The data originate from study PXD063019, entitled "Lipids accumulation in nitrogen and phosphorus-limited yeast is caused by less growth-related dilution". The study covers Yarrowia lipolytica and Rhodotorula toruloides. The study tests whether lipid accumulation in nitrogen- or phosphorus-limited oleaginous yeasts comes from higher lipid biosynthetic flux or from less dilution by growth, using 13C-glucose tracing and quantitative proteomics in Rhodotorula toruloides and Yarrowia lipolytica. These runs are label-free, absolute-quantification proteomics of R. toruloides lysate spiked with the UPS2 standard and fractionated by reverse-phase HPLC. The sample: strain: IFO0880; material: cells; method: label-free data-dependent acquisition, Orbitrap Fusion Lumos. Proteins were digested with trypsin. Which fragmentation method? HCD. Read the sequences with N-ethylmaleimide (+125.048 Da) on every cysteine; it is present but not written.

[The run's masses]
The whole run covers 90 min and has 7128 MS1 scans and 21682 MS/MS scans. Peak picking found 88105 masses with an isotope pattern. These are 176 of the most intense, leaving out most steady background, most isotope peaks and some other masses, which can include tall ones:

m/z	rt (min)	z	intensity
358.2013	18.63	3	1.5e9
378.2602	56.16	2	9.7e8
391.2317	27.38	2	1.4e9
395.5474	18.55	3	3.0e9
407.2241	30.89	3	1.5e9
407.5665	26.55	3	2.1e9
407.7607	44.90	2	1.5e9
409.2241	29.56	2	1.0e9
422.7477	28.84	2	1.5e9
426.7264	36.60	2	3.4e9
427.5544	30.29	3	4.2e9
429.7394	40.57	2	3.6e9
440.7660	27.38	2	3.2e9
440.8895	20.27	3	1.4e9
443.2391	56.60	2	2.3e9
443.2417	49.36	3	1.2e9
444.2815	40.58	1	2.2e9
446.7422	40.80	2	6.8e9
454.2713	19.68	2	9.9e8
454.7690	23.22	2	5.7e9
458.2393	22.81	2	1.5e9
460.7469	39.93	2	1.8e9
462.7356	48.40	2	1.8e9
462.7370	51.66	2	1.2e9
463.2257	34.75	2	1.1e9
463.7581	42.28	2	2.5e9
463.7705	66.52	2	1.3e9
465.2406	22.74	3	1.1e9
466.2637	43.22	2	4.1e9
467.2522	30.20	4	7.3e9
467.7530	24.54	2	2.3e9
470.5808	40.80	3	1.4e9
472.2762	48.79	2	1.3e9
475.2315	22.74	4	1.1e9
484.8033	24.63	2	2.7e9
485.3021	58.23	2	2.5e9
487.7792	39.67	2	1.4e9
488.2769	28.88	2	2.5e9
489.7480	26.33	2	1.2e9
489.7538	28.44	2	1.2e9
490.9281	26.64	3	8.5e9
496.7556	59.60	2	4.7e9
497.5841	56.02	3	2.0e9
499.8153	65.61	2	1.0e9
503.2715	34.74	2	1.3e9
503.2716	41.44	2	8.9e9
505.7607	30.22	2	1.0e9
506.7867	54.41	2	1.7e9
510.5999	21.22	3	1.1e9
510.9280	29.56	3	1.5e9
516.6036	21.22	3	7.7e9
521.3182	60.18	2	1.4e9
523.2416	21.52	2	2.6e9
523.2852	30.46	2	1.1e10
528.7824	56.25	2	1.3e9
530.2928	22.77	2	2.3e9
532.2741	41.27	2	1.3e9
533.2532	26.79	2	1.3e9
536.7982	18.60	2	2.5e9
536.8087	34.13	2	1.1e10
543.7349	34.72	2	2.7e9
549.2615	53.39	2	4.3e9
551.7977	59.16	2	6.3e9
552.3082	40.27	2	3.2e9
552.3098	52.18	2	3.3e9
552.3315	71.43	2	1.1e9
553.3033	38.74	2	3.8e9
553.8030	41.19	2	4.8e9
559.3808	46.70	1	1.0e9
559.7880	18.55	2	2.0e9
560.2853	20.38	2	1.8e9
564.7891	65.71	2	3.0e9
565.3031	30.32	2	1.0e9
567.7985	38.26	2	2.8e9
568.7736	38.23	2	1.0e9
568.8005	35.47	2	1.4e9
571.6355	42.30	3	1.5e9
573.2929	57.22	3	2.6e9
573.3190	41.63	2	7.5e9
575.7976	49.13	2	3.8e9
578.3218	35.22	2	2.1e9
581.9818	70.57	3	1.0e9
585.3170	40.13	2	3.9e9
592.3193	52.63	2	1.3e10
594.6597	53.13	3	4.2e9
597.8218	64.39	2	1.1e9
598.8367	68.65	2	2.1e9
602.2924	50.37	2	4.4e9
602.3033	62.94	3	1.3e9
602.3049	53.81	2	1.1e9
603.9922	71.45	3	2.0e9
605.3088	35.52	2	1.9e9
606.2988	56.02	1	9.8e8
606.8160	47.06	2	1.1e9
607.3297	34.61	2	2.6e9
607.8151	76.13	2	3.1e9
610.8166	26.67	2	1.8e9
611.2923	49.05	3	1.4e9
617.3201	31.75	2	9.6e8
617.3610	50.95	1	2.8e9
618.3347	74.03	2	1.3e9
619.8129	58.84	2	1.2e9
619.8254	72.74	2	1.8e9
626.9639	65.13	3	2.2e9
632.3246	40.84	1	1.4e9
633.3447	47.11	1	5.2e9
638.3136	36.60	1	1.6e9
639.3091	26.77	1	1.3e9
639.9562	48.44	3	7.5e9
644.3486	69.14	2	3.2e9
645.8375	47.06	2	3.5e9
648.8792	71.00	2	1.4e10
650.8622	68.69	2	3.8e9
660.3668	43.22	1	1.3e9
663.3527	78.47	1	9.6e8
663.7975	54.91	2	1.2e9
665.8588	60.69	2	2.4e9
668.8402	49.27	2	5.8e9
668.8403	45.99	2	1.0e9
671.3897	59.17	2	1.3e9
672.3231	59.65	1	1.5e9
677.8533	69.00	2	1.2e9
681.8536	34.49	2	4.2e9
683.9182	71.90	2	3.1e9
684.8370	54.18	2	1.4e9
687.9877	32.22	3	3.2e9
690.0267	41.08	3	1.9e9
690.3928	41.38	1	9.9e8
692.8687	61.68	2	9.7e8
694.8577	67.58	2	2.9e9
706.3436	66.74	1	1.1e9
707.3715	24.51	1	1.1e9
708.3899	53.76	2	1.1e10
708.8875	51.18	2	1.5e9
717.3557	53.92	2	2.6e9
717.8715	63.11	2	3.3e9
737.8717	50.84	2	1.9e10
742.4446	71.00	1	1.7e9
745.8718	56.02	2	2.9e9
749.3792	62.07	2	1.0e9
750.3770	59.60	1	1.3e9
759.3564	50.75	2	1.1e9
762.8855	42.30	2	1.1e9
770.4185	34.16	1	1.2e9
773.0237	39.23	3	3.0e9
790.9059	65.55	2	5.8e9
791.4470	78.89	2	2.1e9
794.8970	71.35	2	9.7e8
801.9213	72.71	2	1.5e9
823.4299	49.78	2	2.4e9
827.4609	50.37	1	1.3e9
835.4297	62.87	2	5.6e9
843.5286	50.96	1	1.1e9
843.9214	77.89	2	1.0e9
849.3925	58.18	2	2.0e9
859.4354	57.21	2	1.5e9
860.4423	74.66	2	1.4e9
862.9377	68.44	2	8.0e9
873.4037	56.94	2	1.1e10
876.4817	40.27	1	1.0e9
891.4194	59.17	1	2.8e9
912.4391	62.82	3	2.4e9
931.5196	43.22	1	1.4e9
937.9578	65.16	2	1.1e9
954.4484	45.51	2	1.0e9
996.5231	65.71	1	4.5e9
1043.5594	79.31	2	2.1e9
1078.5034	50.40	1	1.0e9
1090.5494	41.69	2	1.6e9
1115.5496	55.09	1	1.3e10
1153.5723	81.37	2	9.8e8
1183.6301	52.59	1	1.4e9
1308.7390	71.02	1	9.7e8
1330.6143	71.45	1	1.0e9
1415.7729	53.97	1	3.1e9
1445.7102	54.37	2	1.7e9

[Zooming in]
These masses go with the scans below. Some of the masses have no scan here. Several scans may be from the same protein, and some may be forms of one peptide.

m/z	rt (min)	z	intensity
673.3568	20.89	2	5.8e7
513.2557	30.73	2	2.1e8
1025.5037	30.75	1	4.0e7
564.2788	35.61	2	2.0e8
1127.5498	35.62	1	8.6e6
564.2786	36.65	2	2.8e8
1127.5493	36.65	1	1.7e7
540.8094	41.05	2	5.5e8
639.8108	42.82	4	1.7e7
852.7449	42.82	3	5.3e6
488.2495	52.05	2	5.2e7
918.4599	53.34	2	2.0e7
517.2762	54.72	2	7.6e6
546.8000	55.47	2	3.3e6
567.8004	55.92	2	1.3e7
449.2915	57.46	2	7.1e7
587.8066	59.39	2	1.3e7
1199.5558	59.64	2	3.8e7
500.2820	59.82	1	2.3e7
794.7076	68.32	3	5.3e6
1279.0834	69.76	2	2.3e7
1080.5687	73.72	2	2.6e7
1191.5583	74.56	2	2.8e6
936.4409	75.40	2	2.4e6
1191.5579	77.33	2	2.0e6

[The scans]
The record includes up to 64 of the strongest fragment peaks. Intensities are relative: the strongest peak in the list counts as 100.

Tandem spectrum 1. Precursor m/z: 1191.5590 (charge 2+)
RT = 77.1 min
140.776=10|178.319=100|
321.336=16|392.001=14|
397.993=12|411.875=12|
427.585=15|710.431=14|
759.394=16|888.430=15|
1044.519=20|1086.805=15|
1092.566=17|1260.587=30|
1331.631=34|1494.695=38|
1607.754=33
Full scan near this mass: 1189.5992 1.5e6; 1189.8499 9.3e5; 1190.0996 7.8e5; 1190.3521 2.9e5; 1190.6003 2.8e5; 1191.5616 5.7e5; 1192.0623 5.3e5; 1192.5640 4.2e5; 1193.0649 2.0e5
First choice: TQGASQAMLYATDGIDSPEDLAK
Confidence in the match: 90%
Interpreted peaks:
y7	759.39
b9	888.43
y10	1044.52
y12	1260.59
y13	1331.63
y14	1494.70
y15	1607.75

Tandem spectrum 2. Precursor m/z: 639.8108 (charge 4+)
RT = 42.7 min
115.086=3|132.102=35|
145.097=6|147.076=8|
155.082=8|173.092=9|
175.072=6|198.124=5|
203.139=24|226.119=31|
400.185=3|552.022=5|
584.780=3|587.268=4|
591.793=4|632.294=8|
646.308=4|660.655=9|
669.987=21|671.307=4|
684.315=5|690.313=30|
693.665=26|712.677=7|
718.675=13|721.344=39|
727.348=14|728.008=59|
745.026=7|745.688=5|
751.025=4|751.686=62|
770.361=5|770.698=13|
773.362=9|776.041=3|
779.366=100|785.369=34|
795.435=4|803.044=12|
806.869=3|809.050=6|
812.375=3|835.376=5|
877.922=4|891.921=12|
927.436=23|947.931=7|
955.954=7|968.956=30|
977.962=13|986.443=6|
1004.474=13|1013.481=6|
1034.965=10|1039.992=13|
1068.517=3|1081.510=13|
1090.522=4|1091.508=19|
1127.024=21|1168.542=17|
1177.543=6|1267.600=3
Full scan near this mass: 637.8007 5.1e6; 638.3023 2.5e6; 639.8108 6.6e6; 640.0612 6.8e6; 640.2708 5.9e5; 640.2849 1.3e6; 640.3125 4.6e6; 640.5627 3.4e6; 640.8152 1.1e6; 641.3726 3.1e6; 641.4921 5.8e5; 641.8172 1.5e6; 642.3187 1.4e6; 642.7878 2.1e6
First choice: SSPQPQSHHPYANPRPDDGIATAL
Confidence in the match: 90%
Interpreted peaks:
y1	132.10
a2	147.08
b2	175.07
y2	203.14
b4	400.19
internal PQSHH	587.27
b18+++	671.31
b19+++	690.31
b20+++	728.01
b21+++	751.69
b22+++	785.37
b23+++	809.05
b9	986.44
b19++	1034.97
b20++	1091.51
b21++	1127.02
b22-H2O++	1168.54
b22++	1177.54

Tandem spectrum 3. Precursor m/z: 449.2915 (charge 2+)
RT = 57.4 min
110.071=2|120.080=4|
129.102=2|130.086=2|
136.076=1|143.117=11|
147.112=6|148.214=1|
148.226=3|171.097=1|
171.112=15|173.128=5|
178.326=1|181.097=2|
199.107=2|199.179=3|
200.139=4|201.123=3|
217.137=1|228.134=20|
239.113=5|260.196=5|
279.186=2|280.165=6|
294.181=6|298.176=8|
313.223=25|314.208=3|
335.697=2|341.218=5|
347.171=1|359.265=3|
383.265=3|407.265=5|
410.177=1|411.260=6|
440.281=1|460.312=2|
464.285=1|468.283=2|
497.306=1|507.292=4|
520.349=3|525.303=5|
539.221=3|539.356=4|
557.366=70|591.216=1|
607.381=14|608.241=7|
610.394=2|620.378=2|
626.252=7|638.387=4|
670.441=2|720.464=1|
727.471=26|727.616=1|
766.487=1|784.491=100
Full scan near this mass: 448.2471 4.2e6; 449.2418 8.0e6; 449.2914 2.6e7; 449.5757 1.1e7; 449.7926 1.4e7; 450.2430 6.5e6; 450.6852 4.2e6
First choice: IGGIPTVLK
Confidence in the match: 99%
Interpreted peaks:
y1-H2O	129.10
y1-NH3	130.09
a2	143.12
y1	147.11
b2	171.11
internal TV-CO	173.13
internal PT-H2O	181.10
internal PT	199.11
a3	200.14
internal TV	201.12
b3	228.13
y2	260.20
y5++	279.19
internal PTV-H2O	280.17
internal PTV	298.18
a4	313.22
internal TVL	314.21
b4	341.22
y3	359.27
internal IPTV	411.26
prec-H2O++	440.28
y4	460.31
y5-H2O	539.36
y5	557.37
a7	610.39
b7-H2O	620.38
b7	638.39
y7	727.47
y8-H2O	766.49
y8	784.49

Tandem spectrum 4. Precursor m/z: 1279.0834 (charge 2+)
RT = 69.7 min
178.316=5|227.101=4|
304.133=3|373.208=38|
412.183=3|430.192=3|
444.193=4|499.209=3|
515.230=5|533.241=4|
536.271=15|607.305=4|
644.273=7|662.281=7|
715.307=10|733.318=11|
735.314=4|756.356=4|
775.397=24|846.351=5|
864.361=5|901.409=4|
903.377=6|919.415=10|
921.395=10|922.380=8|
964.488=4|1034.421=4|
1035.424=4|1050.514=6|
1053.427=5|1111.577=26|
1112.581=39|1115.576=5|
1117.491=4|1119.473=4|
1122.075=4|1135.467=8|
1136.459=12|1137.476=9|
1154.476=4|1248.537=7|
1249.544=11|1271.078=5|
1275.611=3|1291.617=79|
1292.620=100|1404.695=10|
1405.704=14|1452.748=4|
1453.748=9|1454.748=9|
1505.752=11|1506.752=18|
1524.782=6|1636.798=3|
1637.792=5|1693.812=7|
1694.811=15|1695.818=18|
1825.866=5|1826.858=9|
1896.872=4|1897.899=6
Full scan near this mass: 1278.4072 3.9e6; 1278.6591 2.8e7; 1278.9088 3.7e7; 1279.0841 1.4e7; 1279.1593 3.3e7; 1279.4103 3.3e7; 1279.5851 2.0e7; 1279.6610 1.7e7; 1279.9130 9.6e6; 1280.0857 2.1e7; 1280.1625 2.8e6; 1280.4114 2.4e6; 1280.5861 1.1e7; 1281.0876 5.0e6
First choice: TMASAAEAMGMTLPGSSSTPAAYPEK
Confidence in the match: 99%
Interpreted peaks:
internal PE	227.10
b3	304.13
y3	373.21
b5-H2O	444.19
b6-H2O	515.23
b6	533.24
y4	536.27
y5	607.31
b7-H2O	644.27
b7	662.28
b8-H2O	715.31
b8	733.32
y7	775.40
b9-H2O	846.35
b9	864.36
b10-H2O	903.38
b11-H2O	1034.42
b11-H2O M+1	1035.42
y10	1050.51
b12-H2O	1135.47
b13-H2O	1248.54
y13	1291.62
y13 M+1	1292.62
y14	1404.70
y14 M+1	1405.70
y15	1505.75
y15 M+1	1506.75
y16	1636.80
y16 M+1	1637.79
y17	1693.81

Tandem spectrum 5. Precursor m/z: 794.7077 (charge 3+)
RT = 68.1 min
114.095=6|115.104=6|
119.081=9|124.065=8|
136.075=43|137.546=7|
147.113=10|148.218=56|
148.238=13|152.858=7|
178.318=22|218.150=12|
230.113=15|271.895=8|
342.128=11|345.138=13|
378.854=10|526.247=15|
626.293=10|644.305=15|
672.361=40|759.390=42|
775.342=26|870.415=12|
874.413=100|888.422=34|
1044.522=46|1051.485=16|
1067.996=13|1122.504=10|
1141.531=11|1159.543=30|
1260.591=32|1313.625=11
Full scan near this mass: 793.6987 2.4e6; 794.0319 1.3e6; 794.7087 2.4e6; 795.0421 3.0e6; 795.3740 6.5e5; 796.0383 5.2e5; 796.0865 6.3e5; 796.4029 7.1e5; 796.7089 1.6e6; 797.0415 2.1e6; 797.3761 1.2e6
Same neutral mass as scan 1, in a different charge state, but 9 min earlier. Recurring here: scan 1's b9, y7, y10 and y12.
First choice: TQGASQAMLYATDGIDSPEDLAK
Confidence in the match: 99%
Interpreted peaks:
imm(Y)	136.08
y1	147.11
y2	218.15
b2	230.11
internal PED	342.13
internal ATDG	345.14
internal PEDLA	526.25
b7-H2O	626.29
b7	644.31
y6	672.36
y7	759.39
b8	775.34
b9-H2O	870.42
y8	874.41
b9	888.42
y10	1044.52
b10	1051.49
y21-H2O++	1068.00
y11-H2O	1141.53
y11	1159.54
y12	1260.59
y13-H2O	1313.63

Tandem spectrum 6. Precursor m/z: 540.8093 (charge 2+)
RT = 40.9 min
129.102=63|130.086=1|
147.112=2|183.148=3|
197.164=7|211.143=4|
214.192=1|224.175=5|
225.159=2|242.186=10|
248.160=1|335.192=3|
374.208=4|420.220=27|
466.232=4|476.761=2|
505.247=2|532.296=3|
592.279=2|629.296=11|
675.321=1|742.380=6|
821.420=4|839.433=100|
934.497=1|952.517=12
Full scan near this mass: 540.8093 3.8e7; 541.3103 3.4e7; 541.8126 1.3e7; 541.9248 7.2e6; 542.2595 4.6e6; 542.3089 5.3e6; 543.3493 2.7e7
First choice: KLPLYMSTK
Confidence in the match: 99%
Interpreted peaks:
y1-H2O	129.10
y1-NH3	130.09
y1	147.11
internal LP-CO	183.15
internal LP	211.14
a2	214.19
b2-H2O	224.18
b2-NH3	225.16
b2	242.19
y2	248.16
y3	335.19
internal PLY	374.21
y7++	420.22
y4	466.23
y8++	476.76
internal PLYM	505.25
prec-NH3++	532.30
internal PLYMS	592.28
y5	629.30
y6	742.38
y7-H2O	821.42
y7	839.43
b8	934.50
y8	952.52

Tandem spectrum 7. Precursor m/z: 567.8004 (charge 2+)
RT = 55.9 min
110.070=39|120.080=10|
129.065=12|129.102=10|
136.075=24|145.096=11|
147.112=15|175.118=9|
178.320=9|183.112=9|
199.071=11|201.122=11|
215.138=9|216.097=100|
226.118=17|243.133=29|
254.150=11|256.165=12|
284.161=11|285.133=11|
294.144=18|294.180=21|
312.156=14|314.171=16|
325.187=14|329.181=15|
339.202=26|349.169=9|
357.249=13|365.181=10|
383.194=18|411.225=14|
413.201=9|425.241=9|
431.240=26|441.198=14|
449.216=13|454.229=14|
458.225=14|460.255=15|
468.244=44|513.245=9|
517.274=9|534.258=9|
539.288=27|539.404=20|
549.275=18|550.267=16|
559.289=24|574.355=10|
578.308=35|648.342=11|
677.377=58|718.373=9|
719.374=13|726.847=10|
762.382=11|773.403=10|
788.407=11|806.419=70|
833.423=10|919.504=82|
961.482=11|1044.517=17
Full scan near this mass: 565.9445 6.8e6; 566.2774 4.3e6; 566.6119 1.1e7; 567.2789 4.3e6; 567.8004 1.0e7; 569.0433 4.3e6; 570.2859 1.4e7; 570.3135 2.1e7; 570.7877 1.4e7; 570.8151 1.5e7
First choice: TNLEVFHFK
Confidence in the match: 99%
Interpreted peaks:
imm(H)	110.07
imm(F)	120.08
y1-H2O	129.10
y1	147.11
b2-NH3	199.07
internal LE-CO	215.14
b2	216.10
internal LE	243.13
internal FH	285.13
y2	294.18
b3-NH3	312.16
b3	329.18
y3	431.24
b4-NH3	441.20
b4	458.23
y7++	460.26
internal EVFH	513.25
y8++	517.27
prec-NH3++	559.29
y4	578.31
y5	677.38
y6-H2O	788.41
y6	806.42
y7	919.50

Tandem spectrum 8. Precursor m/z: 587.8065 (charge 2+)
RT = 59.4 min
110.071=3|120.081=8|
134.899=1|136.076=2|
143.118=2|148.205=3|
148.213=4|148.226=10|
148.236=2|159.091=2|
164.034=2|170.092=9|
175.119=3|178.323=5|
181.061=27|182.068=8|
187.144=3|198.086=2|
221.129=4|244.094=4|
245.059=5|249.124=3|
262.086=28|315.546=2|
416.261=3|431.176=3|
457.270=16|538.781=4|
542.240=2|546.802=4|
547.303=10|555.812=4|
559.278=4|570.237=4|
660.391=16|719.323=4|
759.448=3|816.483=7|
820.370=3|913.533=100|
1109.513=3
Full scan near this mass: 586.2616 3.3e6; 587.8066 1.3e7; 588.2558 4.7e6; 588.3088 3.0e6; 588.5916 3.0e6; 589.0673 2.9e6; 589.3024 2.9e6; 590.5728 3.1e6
First choice: NM[Oxidation]PGVLMALGR
Confidence in the match: 99%
Interpreted peaks:
y1	175.12
b2-CH4SO	198.09
b2-NH3	245.06
b2	262.09
y4	416.26
y9++	457.27
y5	547.30
prec-CH4SO++	555.81
y6	660.39
y7	759.45
y8	816.48
y9	913.53

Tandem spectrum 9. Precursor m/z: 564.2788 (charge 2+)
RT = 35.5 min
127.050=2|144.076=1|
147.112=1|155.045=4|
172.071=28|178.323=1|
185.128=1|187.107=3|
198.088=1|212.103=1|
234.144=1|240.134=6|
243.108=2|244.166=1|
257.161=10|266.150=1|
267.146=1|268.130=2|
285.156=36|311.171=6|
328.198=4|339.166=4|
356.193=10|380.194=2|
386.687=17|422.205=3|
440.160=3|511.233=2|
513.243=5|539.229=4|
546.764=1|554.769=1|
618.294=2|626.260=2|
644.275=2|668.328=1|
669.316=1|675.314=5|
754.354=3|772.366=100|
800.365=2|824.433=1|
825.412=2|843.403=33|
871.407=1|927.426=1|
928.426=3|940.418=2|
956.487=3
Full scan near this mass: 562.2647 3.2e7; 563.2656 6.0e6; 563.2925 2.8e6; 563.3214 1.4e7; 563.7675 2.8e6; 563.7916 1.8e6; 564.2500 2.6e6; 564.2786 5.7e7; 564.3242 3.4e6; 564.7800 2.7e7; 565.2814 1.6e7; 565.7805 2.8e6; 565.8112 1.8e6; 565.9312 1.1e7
First choice: GNIAPGGCVSK
Confidence in the match: 99%
Interpreted peaks:
a2	144.08
y1	147.11
b2-NH3	155.05
b2	172.07
internal IA	185.13
internal VS	187.11
internal PGG	212.10
y2	234.14
a3	257.16
b3-H2O	267.15
b3-NH3	268.13
b3	285.16
a4	328.20
b4-NH3	339.17
b4	356.19
y7++	386.69
y8++	422.21
internal PGGC	440.16
internal PGGCV	539.23
y5	618.29
internal PGGCVS	626.26
y6	675.31
y7-H2O	754.35
y7	772.37
y8	843.40
y9	956.49

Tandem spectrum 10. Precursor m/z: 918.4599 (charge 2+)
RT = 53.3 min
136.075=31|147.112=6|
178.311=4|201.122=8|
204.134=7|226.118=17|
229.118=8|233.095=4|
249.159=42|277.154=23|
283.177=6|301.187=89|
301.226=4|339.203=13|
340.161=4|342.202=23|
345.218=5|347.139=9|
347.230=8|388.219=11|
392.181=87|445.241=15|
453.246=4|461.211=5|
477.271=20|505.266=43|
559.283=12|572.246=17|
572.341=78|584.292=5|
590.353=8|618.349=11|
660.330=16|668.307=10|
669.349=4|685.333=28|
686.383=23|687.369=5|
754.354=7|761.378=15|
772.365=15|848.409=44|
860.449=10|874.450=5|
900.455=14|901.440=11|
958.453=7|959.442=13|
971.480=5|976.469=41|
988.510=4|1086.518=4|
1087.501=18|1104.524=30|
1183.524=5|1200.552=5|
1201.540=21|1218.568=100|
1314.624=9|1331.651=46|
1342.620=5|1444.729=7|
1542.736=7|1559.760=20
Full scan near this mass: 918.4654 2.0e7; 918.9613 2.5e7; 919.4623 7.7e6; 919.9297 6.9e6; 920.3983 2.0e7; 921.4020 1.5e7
First choice: YIDLLNQQSTTNGSPGK
Confidence in the match: 99%
Interpreted peaks:
imm(Y)	136.08
y1	147.11
internal ID-CO	201.12
y2	204.13
internal ID	229.12
a2	249.16
b2	277.15
y3-H2O	283.18
y3	301.19
internal IDL	342.20
y4	388.22
b3	392.18
y5	445.24
a4	477.27
b4	505.27
y6	559.28
a5	590.35
b5	618.35
y7	660.33
y8	761.38
y9	848.41
b7	860.45
y10-H2O	958.45
y10-NH3	959.44
b8-NH3	971.48
y10	976.47
b8	988.51
y11-H2O	1086.52
y11-NH3	1087.50
y11	1104.52
y12-H2O	1200.55
y12-NH3	1201.54
y12	1218.57
y13-NH3	1314.62
y13	1331.65
y14	1444.73
y15-NH3	1542.74
y15	1559.76

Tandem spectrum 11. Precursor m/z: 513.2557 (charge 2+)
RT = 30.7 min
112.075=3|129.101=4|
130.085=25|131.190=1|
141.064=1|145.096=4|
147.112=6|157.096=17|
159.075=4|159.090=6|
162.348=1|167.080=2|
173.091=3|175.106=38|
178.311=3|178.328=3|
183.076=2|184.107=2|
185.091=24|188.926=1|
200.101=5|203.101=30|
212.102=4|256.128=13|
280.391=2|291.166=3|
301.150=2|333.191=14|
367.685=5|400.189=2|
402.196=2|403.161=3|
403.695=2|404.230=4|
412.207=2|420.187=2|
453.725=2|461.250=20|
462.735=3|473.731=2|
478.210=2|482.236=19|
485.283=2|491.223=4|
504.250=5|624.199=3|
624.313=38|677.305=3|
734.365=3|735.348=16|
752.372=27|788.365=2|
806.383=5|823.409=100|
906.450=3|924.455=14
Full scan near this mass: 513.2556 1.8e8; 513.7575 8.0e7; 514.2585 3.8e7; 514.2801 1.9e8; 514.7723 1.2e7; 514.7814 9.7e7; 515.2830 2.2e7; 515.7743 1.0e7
First choice: TTAQYGAWK
Confidence in the match: 99%
Interpreted peaks:
y1-H2O	129.10
y1-NH3	130.09
internal TA-CO	145.10
y1	147.11
imm(W)	159.09
internal TA	173.09
a2	175.11
b2-H2O	185.09
internal AQ	200.10
b2	203.10
b3-H2O	256.13
internal TAQ	301.15
y2	333.19
b4	402.20
y7-NH3++	403.70
y3	404.23
y7++	412.21
internal AQYG	420.19
y8-H2O++	453.73
y4	461.25
y8++	462.74
internal YGAW	478.21
prec-H2O++	504.25
y5	624.31
y6-NH3	735.35
y6	752.37
y7-NH3	806.38
y7	823.41
y8-H2O	906.45
y8	924.46

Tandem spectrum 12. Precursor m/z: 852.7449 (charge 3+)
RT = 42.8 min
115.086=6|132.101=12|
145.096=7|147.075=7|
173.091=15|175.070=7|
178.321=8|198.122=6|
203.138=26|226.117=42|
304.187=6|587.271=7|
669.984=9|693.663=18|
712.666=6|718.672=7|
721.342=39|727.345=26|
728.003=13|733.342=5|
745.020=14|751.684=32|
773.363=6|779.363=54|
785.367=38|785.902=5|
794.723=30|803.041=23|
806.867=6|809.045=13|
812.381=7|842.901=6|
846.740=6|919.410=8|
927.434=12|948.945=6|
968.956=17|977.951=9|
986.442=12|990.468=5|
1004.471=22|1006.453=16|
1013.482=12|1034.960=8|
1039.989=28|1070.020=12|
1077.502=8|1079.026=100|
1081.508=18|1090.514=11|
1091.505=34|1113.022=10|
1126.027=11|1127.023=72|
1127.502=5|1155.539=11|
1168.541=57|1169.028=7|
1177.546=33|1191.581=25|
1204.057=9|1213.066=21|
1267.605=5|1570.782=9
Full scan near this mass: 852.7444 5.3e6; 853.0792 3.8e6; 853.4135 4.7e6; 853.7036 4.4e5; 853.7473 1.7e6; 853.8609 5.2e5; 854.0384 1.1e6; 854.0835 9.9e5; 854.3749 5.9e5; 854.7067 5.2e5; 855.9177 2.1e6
Same neutral mass as scan 2, in a different charge state and at about the same time. Shared peaks include scan 2's b2, b9, b19++, b20++, b21++, b22++, y1 and y2.
First choice: SSPQPQSHHPYANPRPDDGIATAL
Confidence in the match: 90%
Interpreted peaks:
y1	132.10
internal AT-CO	145.10
a2	147.08
internal AT	173.09
b2	175.07
internal PQ-CO	198.12
y2	203.14
internal PQ	226.12
y3	304.19
internal PQSHH	587.27
y15++	785.90
y22+++	794.72
b15++	842.90
prec-H2O+++	846.74
b17++	948.95
b9	986.44
b18++	1006.45
b19++	1034.96
y20-H2O++	1070.02
y20++	1079.03
b20++	1091.51
b21++	1127.02
b22-H2O++	1168.54
b22-NH3++	1169.03
b22++	1177.55
y22++	1191.58
b23-H2O++	1204.06
b23++	1213.07
y15	1570.78

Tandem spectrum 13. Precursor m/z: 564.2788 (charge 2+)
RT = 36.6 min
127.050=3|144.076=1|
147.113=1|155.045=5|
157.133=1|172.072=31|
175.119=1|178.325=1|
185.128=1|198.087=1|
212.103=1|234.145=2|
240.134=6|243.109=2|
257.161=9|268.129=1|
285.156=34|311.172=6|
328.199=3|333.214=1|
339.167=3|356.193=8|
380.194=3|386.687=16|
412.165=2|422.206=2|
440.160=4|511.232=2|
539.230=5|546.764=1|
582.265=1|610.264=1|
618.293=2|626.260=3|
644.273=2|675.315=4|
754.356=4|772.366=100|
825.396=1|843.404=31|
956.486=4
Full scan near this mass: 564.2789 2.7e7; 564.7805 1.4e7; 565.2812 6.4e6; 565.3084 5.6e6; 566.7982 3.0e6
The same precursor as scan 9. Recurring here: that scan's y2, y5, y6, y7, y7++, y8, y8++ and y9.
First choice: GNIAPGGCVSK
Confidence in the match: 99%
Interpreted peaks:
a2	144.08
y1	147.11
b2-NH3	155.05
internal IA-CO	157.13
b2	172.07
internal IA	185.13
internal PGG	212.10
y2	234.15
a3	257.16
b3-NH3	268.13
b3	285.16
a4	328.20
y3	333.21
b4-NH3	339.17
b4	356.19
y7++	386.69
y8++	422.21
internal PGGC	440.16
internal PGGCV	539.23
y5	618.29
internal PGGCVS	626.26
y6	675.32
y7-H2O	754.36
y7	772.37
y8-H2O	825.40
y8	843.40
y9	956.49

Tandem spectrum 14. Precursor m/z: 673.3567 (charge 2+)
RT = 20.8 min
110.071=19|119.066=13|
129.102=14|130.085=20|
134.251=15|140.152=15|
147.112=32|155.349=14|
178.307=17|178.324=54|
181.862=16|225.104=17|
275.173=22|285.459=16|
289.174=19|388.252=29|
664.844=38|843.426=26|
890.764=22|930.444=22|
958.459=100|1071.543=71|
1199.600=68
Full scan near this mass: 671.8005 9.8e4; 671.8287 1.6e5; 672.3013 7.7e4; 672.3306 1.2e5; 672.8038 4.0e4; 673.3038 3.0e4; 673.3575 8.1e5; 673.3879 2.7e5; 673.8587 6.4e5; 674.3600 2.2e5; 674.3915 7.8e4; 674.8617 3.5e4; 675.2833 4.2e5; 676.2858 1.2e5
First choice: no reliable match

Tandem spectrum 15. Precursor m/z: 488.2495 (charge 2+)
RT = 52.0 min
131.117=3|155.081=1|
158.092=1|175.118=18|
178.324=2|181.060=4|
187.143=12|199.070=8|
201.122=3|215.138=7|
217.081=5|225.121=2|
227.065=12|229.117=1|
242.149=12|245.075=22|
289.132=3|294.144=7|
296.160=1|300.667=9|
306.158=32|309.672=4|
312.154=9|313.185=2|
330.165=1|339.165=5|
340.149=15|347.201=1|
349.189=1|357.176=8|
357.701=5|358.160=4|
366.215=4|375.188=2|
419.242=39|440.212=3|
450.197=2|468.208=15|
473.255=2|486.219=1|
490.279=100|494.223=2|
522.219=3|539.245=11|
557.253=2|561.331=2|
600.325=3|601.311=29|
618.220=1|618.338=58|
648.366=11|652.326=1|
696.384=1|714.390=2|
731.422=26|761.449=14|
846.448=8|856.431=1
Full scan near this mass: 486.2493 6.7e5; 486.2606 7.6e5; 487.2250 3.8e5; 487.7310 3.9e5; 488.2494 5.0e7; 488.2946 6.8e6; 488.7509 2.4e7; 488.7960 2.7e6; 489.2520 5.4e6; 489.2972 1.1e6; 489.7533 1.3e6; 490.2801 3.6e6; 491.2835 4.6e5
First choice: EDLQALMR
Confidence in the match: 99%
Interpreted peaks:
y1-NH3	158.09
y1	175.12
internal DL-CO	201.12
a2	217.08
b2-H2O	227.07
internal DL	229.12
internal LQ	242.15
b2	245.08
y2-NH3	289.13
y2	306.16
y5++	309.67
internal LQA	313.19
a3	330.17
b3-H2O	340.15
internal DLQ	357.18
y6-NH3++	357.70
b3	358.16
y6++	366.22
y3	419.24
b4-H2O	468.21
y4-NH3	473.26
b4	486.22
y4	490.28
b5-H2O	539.25
b5	557.25
y5-NH3	601.31
y5	618.34
b6-H2O	652.33
y6-NH3	714.39
y6	731.42
y7	846.45
Likely also present: TLISTLATR, 2+, precursor 488.29. Ions: b2 215.14, y3 347.20, y5 561.33, y6 648.37, y7 761.45

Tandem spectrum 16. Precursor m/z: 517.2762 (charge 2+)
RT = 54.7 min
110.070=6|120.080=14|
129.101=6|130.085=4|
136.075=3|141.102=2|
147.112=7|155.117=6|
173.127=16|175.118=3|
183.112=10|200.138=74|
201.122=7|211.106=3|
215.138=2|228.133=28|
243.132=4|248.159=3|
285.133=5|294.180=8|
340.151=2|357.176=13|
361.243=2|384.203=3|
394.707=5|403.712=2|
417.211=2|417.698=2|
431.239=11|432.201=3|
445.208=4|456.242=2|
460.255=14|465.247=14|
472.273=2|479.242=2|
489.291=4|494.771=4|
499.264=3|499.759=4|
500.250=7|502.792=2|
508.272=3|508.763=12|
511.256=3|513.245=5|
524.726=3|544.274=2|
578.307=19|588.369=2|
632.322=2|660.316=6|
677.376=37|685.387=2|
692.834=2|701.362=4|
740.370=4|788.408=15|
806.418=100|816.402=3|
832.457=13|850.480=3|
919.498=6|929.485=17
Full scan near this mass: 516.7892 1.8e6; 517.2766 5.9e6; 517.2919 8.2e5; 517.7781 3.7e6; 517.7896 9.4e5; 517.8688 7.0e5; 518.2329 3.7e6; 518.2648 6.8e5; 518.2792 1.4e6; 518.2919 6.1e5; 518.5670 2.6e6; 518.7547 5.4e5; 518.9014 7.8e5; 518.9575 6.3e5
Relative to scan 7, this peptide measures about 101.05 Da lighter. The peaks in common include that scan's y1, y2, y3, y4, y5, y6, y7 and y7++. Moved by the same mass: that scan's b3 to 228.13 (b2 here), b4 to 357.18 (b3 here).
First choice: NLEVFHFK
Confidence in the match: 99%
Interpreted peaks:
imm(H)	110.07
imm(F)	120.08
y1-H2O	129.10
y1-NH3	130.09
y1	147.11
a2	200.14
b2-NH3	211.11
internal LE-CO	215.14
b2	228.13
internal LE	243.13
internal FH	285.13
y2	294.18
b3-NH3	340.15
b3	357.18
internal VFH	384.20
y6-H2O++	394.71
y6++	403.71
y3	431.24
internal FHF	432.20
b4	456.24
y7++	460.26
prec-H2O++	508.27
prec-NH3++	508.76
internal EVFH	513.25
y4	578.31
y5	677.38
b6	740.37
y6-H2O	788.41
y6	806.42
y7	919.50

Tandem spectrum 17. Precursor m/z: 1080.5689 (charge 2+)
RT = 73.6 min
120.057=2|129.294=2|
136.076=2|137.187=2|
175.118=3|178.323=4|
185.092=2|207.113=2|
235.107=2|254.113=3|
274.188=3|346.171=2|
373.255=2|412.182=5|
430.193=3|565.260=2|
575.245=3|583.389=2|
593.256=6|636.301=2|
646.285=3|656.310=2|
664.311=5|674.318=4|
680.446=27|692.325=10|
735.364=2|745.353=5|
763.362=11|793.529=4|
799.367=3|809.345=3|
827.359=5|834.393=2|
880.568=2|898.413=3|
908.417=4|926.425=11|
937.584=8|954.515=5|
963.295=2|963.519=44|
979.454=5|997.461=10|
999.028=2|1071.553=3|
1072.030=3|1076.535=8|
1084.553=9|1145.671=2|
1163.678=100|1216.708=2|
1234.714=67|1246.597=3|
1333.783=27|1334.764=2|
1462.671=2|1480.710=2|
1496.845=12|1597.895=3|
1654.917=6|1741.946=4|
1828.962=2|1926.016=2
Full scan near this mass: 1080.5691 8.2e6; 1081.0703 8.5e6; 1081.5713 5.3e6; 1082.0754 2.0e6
First choice: YAPSSGTYVAPEGSLPPLVVR
Confidence in the match: 99%
Interpreted peaks:
imm(Y)	136.08
y1	175.12
internal PS	185.09
a2	207.11
b2	235.11
y2	274.19
y3	373.26
internal PSSGT	430.19
y5	583.39
internal PSSGTY	593.26
b7-H2O	646.29
y6	680.45
y7	793.53
a8	799.37
b8-H2O	809.35
b8	827.36
y8	880.57
b9-H2O	908.42
b9	926.43
y9	937.58
y19-H2O++	954.52
y19++	963.52
b10-H2O	979.45
b10	997.46
y11-H2O	1145.67
y11	1163.68
y12-H2O	1216.71
y12	1234.71
y13	1333.78
b15-H2O	1462.67
y14	1496.85
y15	1597.90
y16	1654.92
y17	1741.95
y19	1926.02

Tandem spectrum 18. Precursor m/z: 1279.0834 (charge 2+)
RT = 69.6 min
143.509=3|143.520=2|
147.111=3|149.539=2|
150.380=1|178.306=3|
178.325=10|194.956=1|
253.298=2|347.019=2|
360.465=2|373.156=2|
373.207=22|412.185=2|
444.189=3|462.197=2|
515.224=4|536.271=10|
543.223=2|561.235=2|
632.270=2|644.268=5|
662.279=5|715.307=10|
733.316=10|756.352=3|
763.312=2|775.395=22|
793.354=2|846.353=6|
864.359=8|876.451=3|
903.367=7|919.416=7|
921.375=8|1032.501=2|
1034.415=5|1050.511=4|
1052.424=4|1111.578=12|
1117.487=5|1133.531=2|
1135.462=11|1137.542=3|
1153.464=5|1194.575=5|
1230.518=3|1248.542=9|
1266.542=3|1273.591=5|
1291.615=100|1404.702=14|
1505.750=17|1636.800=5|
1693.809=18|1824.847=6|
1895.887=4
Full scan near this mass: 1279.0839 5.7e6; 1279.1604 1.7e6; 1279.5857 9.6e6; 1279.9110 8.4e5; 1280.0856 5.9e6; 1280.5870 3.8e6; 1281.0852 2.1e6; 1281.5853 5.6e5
The same precursor as scan 4 and at about the same time. The peaks in common include that scan's y4, y7, y10, y13, y14, y15, y16 and y17.
First choice: TMASAAEAMGMTLPGSSSTPAAYPEK
Confidence in the match: 99%
Interpreted peaks:
y1	147.11
b4-H2O	373.16
y3	373.21
b5-H2O	444.19
b5	462.20
b6-H2O	515.22
y4	536.27
b7-H2O	644.27
b7	662.28
b8-H2O	715.31
b8	733.32
y7	775.40
b9-H2O	846.35
b9	864.36
y8	876.45
b10-H2O	903.37
b10	921.38
y10-H2O	1032.50
b11-H2O	1034.42
y10	1050.51
b11	1052.42
b12-H2O	1135.46
y11	1137.54
b12	1153.46
y12	1194.58
b13-H2O	1248.54
b13	1266.54
y13-H2O	1273.59
y13	1291.62
y14	1404.70
y15	1505.75
y16	1636.80
y17	1693.81
y18	1824.85
y19	1895.89

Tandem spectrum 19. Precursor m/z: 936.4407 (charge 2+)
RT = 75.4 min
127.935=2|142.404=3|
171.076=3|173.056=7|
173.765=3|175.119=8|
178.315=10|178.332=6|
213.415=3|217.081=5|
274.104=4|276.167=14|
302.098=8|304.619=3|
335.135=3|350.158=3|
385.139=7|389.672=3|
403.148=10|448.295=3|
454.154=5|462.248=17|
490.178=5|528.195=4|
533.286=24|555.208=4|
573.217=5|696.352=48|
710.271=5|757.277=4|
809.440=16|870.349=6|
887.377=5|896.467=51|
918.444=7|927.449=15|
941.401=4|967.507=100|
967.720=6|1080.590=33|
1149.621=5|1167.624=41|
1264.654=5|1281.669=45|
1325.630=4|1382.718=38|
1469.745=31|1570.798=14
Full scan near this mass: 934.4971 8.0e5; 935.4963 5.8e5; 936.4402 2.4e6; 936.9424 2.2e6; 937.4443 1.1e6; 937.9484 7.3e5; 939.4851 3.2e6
First choice: GN[Deamidated]ETSTNSIASIYAWTR
Confidence in the match: 98%
Interpreted peaks:
b2	173.06
y1	175.12
a3	274.10
y2	276.17
b3	302.10
b4-H2O	385.14
b4	403.15
y3	462.25
b5	490.18
y4	533.29
b6-H2O	573.22
y5	696.35
y6	809.44
b9-H2O	887.38
y7	896.47
prec-H2O++	927.45
y8	967.51
y9	1080.59
y10-H2O	1149.62
y10	1167.62
y11-NH3	1264.65
y11	1281.67
y12	1382.72
y13	1469.75
y14	1570.80

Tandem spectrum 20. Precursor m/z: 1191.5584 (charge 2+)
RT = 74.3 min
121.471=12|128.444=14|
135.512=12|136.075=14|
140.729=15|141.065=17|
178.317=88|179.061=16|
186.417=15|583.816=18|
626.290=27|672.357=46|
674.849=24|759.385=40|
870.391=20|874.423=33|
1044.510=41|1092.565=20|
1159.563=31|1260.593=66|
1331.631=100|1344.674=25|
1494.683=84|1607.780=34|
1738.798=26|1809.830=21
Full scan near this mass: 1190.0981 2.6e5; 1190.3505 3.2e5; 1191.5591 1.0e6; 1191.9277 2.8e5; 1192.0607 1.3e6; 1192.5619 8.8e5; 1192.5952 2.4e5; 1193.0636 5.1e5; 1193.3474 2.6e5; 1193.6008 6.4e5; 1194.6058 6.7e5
The same neutral mass as scan 5, at another charge, but 6 min later. Shared peaks include that scan's y6, y7, y8, y10, y11 and y12.
First choice: TQGASQAMLYATDGIDSPEDLAK
Confidence in the match: 99%
Interpreted peaks:
imm(Y)	136.08
b7-H2O	626.29
y6	672.36
y7	759.39
y8	874.42
y10	1044.51
y11	1159.56
y12	1260.59
y13	1331.63
y14	1494.68
y15	1607.78
y16	1738.80
y17	1809.83

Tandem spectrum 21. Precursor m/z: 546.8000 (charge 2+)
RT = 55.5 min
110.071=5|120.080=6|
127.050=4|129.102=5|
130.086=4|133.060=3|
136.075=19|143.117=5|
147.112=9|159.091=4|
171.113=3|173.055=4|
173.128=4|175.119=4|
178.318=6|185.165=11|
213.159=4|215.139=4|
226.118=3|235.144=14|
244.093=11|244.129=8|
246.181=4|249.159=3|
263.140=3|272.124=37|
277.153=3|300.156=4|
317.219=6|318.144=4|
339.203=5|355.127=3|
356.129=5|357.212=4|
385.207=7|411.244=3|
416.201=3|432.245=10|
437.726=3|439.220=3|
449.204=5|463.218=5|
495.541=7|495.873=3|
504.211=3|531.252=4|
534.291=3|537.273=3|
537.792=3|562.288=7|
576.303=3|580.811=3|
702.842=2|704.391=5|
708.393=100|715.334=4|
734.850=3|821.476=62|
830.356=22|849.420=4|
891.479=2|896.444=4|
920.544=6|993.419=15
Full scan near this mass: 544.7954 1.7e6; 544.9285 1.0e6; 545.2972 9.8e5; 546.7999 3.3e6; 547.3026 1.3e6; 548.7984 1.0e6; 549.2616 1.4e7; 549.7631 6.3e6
First choice: GDVIYIDAVK
Confidence in the match: 99%
Interpreted peaks:
y1-H2O	129.10
y1-NH3	130.09
imm(Y)	136.08
internal AV-CO	143.12
y1	147.11
internal AV	171.11
b2	173.06
internal VI-CO	185.17
internal VI	213.16
a3	244.13
y2	246.18
internal IY-CO	249.16
b3	272.12
internal IY	277.15
internal IDA	300.16
y3	317.22
a4	357.21
b4	385.21
y7++	411.24
y4	432.25
internal YIDA	463.22
prec-H2O++	537.79
y6	708.39
y7	821.48
y8	920.54

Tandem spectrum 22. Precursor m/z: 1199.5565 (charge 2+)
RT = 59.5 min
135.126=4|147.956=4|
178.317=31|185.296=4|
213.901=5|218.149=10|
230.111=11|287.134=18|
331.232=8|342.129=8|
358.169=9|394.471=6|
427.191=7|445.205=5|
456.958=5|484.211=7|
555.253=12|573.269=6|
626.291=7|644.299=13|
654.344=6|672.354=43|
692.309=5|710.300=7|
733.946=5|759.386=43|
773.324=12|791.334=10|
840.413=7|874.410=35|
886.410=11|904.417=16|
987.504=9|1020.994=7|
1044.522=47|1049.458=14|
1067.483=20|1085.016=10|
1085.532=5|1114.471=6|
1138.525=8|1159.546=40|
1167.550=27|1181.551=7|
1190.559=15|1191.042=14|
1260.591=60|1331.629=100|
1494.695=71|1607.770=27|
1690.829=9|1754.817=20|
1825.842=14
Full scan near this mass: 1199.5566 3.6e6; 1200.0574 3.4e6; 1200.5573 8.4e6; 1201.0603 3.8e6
Compared with scan 1, the neutral mass is about 15.99 Da heavier. Shared peaks include that scan's y7, y10, y12, y13, y14 and y15. Shifted by that mass: scan 1's b9 to 904.42.
First choice: TQGASQAM[Oxidation]LYATDGIDSPEDLAK
Confidence in the match: 99%
Interpreted peaks:
y2	218.15
b2	230.11
b3	287.13
y3	331.23
internal PED	342.13
b4	358.17
b5-H2O	427.19
b5	445.21
b6-H2O	555.25
b6	573.27
b7-H2O	626.29
b7	644.30
y6-H2O	654.34
y6	672.35
y7	759.39
b8-H2O	773.32
b8	791.33
y8	874.41
b9-H2O	886.41
b9	904.42
y9	987.50
y19++	1020.99
y10	1044.52
b10-H2O	1049.46
b10	1067.48
y21++	1085.02
b11	1138.53
y11	1159.55
prec-CH4SO++	1167.55
prec-H2O++	1190.56
prec-NH3++	1191.04
y12	1260.59
y13	1331.63
y14	1494.70
y15	1607.77
y16	1754.82
y17	1825.84

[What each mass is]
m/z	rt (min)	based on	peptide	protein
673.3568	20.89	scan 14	unassigned	-
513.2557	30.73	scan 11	TTAQYGAWK	Peptidase S9, prolyl oligopeptidase (A0A0K3CAQ3)
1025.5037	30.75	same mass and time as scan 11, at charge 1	TTAQYGAWK	Peptidase S9, prolyl oligopeptidase (A0A0K3CAQ3)
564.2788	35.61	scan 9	GNIAPGGCVSK	dihydroxy-acid dehydratase (A0A0K3CMD9)
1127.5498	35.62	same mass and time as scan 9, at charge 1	GNIAPGGCVSK	dihydroxy-acid dehydratase (A0A0K3CMD9)
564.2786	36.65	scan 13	GNIAPGGCVSK	dihydroxy-acid dehydratase (A0A0K3CMD9)
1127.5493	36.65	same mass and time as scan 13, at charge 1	GNIAPGGCVSK	dihydroxy-acid dehydratase (A0A0K3CMD9)
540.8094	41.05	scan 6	KLPLYMSTK	isocitrate dehydrogenase (NADP(+)) (A0A0K3CMN9)
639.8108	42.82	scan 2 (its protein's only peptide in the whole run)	SSPQPQSHHPYANPRPDDGIATAL	BY PROTMAP: gi|472588587|gb|EMS26059.1| AGC/YANK protein kinase [Rhodosporidium toruloides NP11] gi|647396376|emb|CDR38506.1| RHTO0S03e10264g1_1 [Rhodosporidium toruloides] (A0A0K3CBR7) (rests on one peptide)
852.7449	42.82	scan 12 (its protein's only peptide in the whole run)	SSPQPQSHHPYANPRPDDGIATAL	BY PROTMAP: gi|472588587|gb|EMS26059.1| AGC/YANK protein kinase [Rhodosporidium toruloides NP11] gi|647396376|emb|CDR38506.1| RHTO0S03e10264g1_1 [Rhodosporidium toruloides] (A0A0K3CBR7) (rests on one peptide)
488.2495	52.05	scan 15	EDLQALMR	PHD-type domain-containing protein (A0A0K3CLF5)
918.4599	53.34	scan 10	YIDLLNQQSTTNGSPGK	PHD-type domain-containing protein (A0A0K3CLF5)
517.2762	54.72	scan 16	NLEVFHFK	isocitrate dehydrogenase (NADP(+)) (A0A0K3CMN9)
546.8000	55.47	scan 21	GDVIYIDAVK	dihydroxy-acid dehydratase (A0A0K3CMD9)
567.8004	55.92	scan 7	TNLEVFHFK	isocitrate dehydrogenase (NADP(+)) (A0A0K3CMN9)
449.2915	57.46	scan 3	IGGIPTVLK	dihydroxy-acid dehydratase (A0A0K3CMD9)
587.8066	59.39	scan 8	NM[Oxidation]PGVLMALGR	dihydroxy-acid dehydratase (A0A0K3CMD9)
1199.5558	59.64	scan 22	TQGASQAM[Oxidation]LYATDGIDSPEDLAK	dihydroxy-acid dehydratase (A0A0K3CMD9)
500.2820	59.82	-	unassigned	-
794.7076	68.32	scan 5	TQGASQAMLYATDGIDSPEDLAK	dihydroxy-acid dehydratase (A0A0K3CMD9)
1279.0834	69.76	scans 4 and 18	TMASAAEAMGMTLPGSSSTPAAYPEK	dihydroxy-acid dehydratase (A0A0K3CMD9)
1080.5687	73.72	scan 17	YAPSSGTYVAPEGSLPPLVVR	Peptidase S9, prolyl oligopeptidase (A0A0K3CAQ3)
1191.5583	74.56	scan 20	TQGASQAMLYATDGIDSPEDLAK	dihydroxy-acid dehydratase (A0A0K3CMD9)
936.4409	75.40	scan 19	GN[Deamidated]ETSTNSIASIYAWTR	isocitrate dehydrogenase (NADP(+)) (A0A0K3CMN9)
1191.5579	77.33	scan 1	TQGASQAMLYATDGIDSPEDLAK	dihydroxy-acid dehydratase (A0A0K3CMD9)

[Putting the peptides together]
- Scans 1, 3, 4, 5, 8, 9, 13, 18, 20, 21 and 22: 6 peptides of dihydroxy-acid dehydratase (FGENESH: predicted gene_10.338, A0A0K3CMD9). These scans cover residues 52-74, 143-153, 225-250, 343-351, 406-416 and 523-532 of its 582 residues.
- Scans 6, 7, 16 and 19: 4 peptides of isocitrate dehydrogenase (NADP(+)) (FGENESH: predicted gene_15.66, A0A0K3CMN9). These scans cover residues 272-280, 310-318 and 428-444 of its 522 residues.
- Scans 10 and 15: 2 peptides of PHD-type domain-containing protein (FGENESH: predicted gene_7.287, A0A0K3CLF5). These scans cover residues 455-471 and 548-555 of its 767 residues.
- Scans 11 and 17: 2 peptides of Peptidase S9, prolyl oligopeptidase (FGENESH: predicted gene_3.39, A0A0K3CAQ3). These scans cover residues 5-13 and 422-442 of its 654 residues.